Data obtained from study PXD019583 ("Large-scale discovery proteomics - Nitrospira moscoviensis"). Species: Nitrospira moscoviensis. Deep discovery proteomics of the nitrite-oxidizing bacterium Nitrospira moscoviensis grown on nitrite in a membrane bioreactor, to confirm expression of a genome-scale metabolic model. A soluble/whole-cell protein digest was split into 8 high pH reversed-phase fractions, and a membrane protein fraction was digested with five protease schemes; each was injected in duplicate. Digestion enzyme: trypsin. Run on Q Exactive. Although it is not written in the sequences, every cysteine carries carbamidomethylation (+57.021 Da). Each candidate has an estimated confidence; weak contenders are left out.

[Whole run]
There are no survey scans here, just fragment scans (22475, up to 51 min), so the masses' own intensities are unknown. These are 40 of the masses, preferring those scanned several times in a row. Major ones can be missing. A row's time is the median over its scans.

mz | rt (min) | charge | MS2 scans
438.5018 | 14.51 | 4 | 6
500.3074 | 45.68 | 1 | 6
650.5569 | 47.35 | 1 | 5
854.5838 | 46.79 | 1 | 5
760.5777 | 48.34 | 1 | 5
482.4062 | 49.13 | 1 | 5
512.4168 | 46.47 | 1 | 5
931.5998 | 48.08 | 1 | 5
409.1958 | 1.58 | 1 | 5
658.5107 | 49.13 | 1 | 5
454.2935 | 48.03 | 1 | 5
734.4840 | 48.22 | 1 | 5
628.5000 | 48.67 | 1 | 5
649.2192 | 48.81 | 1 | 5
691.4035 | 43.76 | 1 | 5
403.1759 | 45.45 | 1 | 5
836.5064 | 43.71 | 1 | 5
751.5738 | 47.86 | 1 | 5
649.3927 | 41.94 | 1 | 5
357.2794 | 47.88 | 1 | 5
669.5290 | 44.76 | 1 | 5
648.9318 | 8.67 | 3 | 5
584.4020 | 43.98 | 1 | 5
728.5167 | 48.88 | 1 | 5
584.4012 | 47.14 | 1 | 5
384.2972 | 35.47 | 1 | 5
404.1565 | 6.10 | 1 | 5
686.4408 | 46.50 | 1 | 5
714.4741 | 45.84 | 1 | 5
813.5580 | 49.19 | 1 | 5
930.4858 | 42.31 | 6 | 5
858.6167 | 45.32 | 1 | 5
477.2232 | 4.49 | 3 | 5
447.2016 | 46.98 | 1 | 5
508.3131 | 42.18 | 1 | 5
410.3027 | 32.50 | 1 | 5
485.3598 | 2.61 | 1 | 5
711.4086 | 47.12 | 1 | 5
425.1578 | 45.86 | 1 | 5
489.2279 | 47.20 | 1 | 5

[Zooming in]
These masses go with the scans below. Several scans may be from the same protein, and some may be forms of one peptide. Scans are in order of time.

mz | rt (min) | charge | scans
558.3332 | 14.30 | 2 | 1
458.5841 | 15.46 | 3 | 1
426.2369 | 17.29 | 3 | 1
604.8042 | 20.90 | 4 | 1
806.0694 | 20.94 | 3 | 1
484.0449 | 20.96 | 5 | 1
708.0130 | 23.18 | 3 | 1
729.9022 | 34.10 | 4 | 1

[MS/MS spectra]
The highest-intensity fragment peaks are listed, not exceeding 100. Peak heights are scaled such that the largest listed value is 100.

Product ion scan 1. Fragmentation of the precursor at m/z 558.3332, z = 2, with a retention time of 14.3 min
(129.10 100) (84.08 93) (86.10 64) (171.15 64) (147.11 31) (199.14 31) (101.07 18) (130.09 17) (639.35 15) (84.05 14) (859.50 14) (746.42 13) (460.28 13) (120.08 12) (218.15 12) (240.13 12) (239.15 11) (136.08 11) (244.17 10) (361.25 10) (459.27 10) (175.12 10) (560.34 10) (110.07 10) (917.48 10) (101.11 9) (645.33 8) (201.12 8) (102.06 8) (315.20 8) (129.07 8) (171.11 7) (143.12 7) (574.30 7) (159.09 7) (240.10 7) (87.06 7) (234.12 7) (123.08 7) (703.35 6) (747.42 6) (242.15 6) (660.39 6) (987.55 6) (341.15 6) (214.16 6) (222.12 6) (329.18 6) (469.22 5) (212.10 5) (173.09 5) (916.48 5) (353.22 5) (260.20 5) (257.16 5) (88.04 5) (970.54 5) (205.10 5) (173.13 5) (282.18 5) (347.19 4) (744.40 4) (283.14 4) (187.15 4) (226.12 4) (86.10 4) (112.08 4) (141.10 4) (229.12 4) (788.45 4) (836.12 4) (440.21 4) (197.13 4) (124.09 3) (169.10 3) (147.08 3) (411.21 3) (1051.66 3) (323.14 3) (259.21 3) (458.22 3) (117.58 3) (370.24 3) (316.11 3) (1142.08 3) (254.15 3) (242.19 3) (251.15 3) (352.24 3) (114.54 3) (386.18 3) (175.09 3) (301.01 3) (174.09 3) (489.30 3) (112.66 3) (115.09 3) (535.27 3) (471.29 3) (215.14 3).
Candidate sequences:
1. KQIWAQTIK, 0.99
Fragment ions: 84.05: Imm-Q-NH3, 84.08: Imm-K-NH3, 86.10: Imm-L/I, 101.07: Imm-Q, 101.11: a1, 129.10: y1-H2O, 130.09: y1-NH3, 147.11: y1, 159.09: Imm-W, 239.15: b2-H2O, 240.13: b2-NH3, 242.19: y2-H2O, 257.16: b2, 260.20: y2, 352.24: b3-H2O, 353.22: b3-NH3, 361.25: y3, 370.24: b3, 386.18: WAQ internal, 471.29: y4-H2O, 489.30: y4, 560.34: y5, 746.42: y6, 859.50: y7, 970.54: y8-NH3, 987.55: y8

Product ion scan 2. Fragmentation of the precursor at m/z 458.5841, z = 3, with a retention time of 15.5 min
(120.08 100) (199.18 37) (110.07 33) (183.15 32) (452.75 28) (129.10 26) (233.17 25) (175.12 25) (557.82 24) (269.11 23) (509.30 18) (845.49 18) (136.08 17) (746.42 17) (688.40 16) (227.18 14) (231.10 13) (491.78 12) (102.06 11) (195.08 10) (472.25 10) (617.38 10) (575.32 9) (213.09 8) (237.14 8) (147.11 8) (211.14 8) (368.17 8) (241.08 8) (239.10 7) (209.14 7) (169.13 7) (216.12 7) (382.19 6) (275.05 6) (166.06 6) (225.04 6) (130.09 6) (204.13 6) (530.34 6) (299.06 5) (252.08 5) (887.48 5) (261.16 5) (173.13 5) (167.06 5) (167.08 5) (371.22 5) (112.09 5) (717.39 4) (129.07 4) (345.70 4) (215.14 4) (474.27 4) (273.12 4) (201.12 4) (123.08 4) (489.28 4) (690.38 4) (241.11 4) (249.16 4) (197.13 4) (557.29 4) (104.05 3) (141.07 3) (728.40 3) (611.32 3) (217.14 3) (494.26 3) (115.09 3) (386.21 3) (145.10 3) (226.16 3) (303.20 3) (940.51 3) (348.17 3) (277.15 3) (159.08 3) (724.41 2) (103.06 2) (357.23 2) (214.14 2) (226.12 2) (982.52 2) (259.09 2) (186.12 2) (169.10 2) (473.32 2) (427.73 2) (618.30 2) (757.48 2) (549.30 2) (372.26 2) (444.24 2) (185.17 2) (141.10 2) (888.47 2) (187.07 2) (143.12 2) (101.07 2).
Candidate sequences:
1. FLMHVESGGLRK, 0.99
Fragment ions: 102.06: Imm-E, 104.05: Imm-M, 110.07: Imm-H, 112.09: Imm-R-NH3, 120.08: Imm-F, 129.10: y1-H2O, 130.09: y1-NH3, 147.11: y1, 233.17: a2, 261.16: b2, 368.17: MHV internal, 382.19: LMH internal, 473.32: y4, 491.78: y9²⁺, 530.34: y5, 557.29: y10²⁺, 617.38: y6, 728.40: y7-H2O, 746.42: y7, 845.49: y8

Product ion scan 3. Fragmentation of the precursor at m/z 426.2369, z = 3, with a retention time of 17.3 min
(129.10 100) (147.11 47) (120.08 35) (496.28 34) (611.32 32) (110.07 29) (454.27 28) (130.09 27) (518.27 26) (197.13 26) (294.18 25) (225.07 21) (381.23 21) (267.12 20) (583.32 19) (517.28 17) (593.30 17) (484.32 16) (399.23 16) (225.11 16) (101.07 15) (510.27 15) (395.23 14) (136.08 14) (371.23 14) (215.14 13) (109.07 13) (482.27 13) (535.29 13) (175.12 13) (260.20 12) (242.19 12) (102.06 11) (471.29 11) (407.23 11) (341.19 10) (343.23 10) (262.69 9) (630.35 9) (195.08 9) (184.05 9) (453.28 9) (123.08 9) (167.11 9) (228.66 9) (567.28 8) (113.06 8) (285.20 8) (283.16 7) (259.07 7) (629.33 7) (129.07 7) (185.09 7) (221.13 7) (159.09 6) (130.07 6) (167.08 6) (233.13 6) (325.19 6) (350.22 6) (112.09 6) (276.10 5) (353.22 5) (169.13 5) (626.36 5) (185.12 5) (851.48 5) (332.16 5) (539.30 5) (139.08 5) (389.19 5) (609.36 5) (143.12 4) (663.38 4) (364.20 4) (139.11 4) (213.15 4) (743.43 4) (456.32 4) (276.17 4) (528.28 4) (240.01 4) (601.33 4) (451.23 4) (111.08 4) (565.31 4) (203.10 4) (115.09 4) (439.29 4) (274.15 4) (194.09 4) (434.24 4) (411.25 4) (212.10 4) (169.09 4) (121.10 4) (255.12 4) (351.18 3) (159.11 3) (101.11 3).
Candidate sequences:
1. ELRETLQM[Oxidation]LK, 0.99
Fragment ions: 101.07: Imm-Q, 101.11: Imm-K, 102.06: a1, 112.09: Imm-R-NH3, 129.10: y1-H2O, 130.09: y1-NH3, 147.11: y1, 215.14: a2, 242.19: y2-H2O, 260.20: y2, 343.23: y3-CH4SO, 381.23: b3-H2O, 389.19: LQM[Oxidation] internal, 407.23: y3, 471.29: y4-CH4SO, 510.27: b4-H2O, 517.28: y4-H2O, 518.27: y4-NH3, 528.28: b4, 535.29: y4, 611.32: b5-H2O, 629.33: b5

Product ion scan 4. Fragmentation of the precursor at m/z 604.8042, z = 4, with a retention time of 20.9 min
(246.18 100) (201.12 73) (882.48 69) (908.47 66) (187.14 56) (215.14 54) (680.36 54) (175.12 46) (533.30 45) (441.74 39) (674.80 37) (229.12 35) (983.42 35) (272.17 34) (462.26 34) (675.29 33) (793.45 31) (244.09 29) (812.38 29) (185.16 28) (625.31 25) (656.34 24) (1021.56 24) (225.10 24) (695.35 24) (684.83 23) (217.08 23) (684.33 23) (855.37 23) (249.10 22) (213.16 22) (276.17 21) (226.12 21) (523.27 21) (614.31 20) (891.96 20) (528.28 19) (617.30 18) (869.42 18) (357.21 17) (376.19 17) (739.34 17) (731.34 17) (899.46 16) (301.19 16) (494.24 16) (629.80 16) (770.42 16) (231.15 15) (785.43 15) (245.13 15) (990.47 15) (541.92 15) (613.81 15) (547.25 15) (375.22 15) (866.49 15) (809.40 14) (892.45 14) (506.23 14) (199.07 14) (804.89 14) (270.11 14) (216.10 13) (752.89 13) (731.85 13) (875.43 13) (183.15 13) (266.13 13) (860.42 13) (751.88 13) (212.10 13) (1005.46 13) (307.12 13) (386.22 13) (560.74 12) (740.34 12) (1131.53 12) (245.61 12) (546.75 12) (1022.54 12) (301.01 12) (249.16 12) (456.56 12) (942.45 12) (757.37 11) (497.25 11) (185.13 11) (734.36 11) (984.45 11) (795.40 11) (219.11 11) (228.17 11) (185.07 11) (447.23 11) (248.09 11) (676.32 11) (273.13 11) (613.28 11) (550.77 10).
Candidate sequences:
1. FKDDQPQRDQHLDLFASEVK, 0.99
Fragment ions: 228.17: y2-H2O, 246.18: y2, 276.17: b2, 357.21: y3-H2O, 375.22: y3, 376.19: DLF internal, 447.23: DLFA internal, 462.26: y4, 494.24: DQHL internal, 497.25: PQRD internal, 506.23: b4, 533.30: y5, 541.92: b13³⁺, 625.31: PQRDQ internal, 629.80: b10²⁺, 680.36: y6, 731.34: b6, 757.37: b19³⁺, 793.45: y7, 812.38: b13²⁺, 860.42: b14-NH3²⁺, 891.96: y15²⁺, 908.47: y8, 942.45: b15²⁺, 1021.56: y9

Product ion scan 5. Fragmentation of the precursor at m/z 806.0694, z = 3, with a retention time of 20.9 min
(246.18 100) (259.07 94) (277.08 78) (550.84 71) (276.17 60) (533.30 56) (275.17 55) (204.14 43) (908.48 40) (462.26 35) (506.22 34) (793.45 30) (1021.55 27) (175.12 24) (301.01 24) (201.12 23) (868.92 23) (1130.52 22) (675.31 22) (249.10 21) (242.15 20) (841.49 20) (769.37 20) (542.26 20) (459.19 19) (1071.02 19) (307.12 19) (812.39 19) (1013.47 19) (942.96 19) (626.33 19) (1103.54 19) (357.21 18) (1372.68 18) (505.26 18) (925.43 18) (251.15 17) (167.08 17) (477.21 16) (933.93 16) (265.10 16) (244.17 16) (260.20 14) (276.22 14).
Same neutral mass as scan 4, in a different charge state and at about the same time. The peaks in common include scan 4's b4, b13²⁺, y2, y4, y5, y7, y8 and y9.
Candidate sequences:
1. FKDDQPQRDQHLDLFASEVK, 0.99
Fragment ions: 246.18: y2, 276.17: b2, 357.21: y3-H2O, 462.26: y4, 506.22: b4, 533.30: y5, 793.45: y7, 812.39: b13²⁺, 868.92: b14²⁺, 908.48: y8, 933.93: b15-NH3²⁺, 1021.55: y9, 1071.02: y18²⁺, 1130.52: b9

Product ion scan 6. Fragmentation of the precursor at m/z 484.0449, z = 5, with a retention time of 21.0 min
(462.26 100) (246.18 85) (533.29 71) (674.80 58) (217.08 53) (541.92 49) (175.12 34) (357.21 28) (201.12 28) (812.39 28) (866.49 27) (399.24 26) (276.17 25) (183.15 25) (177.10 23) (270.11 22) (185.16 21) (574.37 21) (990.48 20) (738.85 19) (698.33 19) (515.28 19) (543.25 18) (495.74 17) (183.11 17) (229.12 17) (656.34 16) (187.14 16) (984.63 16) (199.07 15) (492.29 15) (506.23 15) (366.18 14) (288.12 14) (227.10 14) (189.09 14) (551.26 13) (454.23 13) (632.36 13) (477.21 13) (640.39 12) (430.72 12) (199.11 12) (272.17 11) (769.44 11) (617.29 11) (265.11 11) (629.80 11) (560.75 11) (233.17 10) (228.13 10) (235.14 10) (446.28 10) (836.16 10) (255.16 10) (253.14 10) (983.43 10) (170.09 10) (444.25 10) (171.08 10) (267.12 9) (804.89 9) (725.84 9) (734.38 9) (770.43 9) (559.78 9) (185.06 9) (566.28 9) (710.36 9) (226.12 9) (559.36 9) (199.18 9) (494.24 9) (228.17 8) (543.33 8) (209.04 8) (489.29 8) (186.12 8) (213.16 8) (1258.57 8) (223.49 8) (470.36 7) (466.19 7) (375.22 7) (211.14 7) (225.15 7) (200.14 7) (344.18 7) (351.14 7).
The same neutral mass as scan 4, in a different charge state and at about the same time. Shared peaks include scan 4's b4, b10²⁺, b13²⁺, b13³⁺, y2, y3, y4 and y5.
Candidate sequences:
1. FKDDQPQRDQHLDLFASEVK, 0.99
Fragment ions: 228.17: y2-H2O, 246.18: y2, 270.11: ASE-H2O internal, 276.17: b2, 288.12: ASE internal, 357.21: y3-H2O, 366.18: b6²⁺, 375.22: y3, 444.25: y4-H2O, 462.26: y4, 506.23: b4, 515.28: y5-H2O, 533.29: y5, 541.92: b13³⁺, 629.80: b10²⁺, 698.33: b11²⁺, 812.39: b13²⁺, 1258.57: b10

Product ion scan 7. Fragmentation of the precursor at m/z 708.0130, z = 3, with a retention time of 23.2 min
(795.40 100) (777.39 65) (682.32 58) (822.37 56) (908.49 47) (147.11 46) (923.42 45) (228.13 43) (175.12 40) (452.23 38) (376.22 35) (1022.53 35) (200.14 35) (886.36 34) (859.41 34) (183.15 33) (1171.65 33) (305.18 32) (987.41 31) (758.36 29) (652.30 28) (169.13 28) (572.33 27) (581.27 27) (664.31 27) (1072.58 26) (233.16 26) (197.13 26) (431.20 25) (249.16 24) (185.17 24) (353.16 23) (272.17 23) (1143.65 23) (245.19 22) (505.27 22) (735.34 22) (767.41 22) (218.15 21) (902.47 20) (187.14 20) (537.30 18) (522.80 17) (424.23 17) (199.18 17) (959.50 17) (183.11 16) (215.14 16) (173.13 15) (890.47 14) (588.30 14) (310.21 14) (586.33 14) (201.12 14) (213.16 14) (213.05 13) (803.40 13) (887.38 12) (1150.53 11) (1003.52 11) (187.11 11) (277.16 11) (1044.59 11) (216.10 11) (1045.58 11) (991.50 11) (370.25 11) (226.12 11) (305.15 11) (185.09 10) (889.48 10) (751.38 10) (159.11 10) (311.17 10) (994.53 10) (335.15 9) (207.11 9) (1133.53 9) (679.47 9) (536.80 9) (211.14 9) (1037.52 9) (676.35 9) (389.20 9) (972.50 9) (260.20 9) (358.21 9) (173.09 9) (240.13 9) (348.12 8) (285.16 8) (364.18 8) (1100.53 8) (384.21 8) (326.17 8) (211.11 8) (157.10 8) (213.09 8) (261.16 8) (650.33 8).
Candidate sequences:
1. GASHVETLINLTSM[Oxidation]M[Oxidation]EASAK, 0.99
Fragment ions: 147.11: y1, 200.14: y2-H2O, 201.12: y2-NH3, 216.10: b3, 218.15: y2, 305.18: y3, 335.15: b4-H2O, 348.12: M[Oxidation]EA internal, 353.16: b4, 358.21: y4-H2O, 376.22: y4, 389.20: b8-H2O²⁺, 424.23: a5, 452.23: b5, 505.27: y5, 581.27: b6, 588.30: y6-CH4SO, 652.30: y6, 664.31: y12²⁺, 682.32: b7, 735.34: y7-CH4SO, 767.41: a8, 777.39: b8-H2O, 795.40: b8, 822.37: y8-CH4SO, 886.36: y8, 890.47: b9-H2O, 908.49: b9, 923.42: y9-CH4SO, 987.41: y9, 994.53: a10, 1022.53: b10

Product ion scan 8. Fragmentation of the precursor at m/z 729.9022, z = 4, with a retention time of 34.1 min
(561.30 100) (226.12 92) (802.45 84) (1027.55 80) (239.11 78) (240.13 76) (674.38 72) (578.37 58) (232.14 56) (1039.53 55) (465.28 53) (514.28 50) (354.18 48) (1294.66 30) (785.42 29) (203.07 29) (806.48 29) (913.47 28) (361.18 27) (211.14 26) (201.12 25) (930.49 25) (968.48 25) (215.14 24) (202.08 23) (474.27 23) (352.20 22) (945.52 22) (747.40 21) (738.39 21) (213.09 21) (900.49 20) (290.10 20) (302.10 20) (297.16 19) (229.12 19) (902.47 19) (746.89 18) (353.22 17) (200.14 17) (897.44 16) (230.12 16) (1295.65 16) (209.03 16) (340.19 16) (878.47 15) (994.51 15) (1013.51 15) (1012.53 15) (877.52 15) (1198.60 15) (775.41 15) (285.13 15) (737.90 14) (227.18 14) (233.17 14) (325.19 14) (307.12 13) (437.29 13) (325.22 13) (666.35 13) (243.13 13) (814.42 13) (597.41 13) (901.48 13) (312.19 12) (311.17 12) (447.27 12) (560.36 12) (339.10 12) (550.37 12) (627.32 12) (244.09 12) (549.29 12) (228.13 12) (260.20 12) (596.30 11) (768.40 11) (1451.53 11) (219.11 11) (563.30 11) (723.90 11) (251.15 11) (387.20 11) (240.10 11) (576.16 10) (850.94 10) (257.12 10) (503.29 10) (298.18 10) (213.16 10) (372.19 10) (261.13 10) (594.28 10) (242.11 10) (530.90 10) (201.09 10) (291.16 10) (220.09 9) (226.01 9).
Candidate sequences: unknown

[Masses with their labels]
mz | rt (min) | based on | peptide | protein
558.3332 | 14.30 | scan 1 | KQIWAQTIK | Lipoprotein (A0A0K2GJC6)
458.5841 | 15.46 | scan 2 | FLMHVESGGLRK | Lipoprotein (A0A0K2GJC6)
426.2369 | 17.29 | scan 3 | ELRETLQM[Oxidation]LK | Lipoprotein (A0A0K2GHS3)
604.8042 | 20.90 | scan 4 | FKDDQPQRDQHLDLFASEVK | Lipoprotein (A0A0K2GHS3)
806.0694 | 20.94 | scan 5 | FKDDQPQRDQHLDLFASEVK | Lipoprotein (A0A0K2GHS3)
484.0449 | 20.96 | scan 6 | FKDDQPQRDQHLDLFASEVK | Lipoprotein (A0A0K2GHS3)
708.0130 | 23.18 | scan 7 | GASHVETLINLTSM[Oxidation]M[Oxidation]EASAK | Lipoprotein (A0A0K2GHS3)
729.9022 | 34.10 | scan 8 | unknown | -

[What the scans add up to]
- Scans 1 and 2: 2 peptides of Lipoprotein (NITMOv2_4581, A0A0K2GJC6). These scans cover residues 141-149 and 186-197 of its 209 residues.
- Scans 3, 4, 5, 6 and 7: 3 peptides of Lipoprotein (NITMOv2_4118, A0A0K2GHS3). These scans cover residues 37-56 and 115-144 of its 144 residues.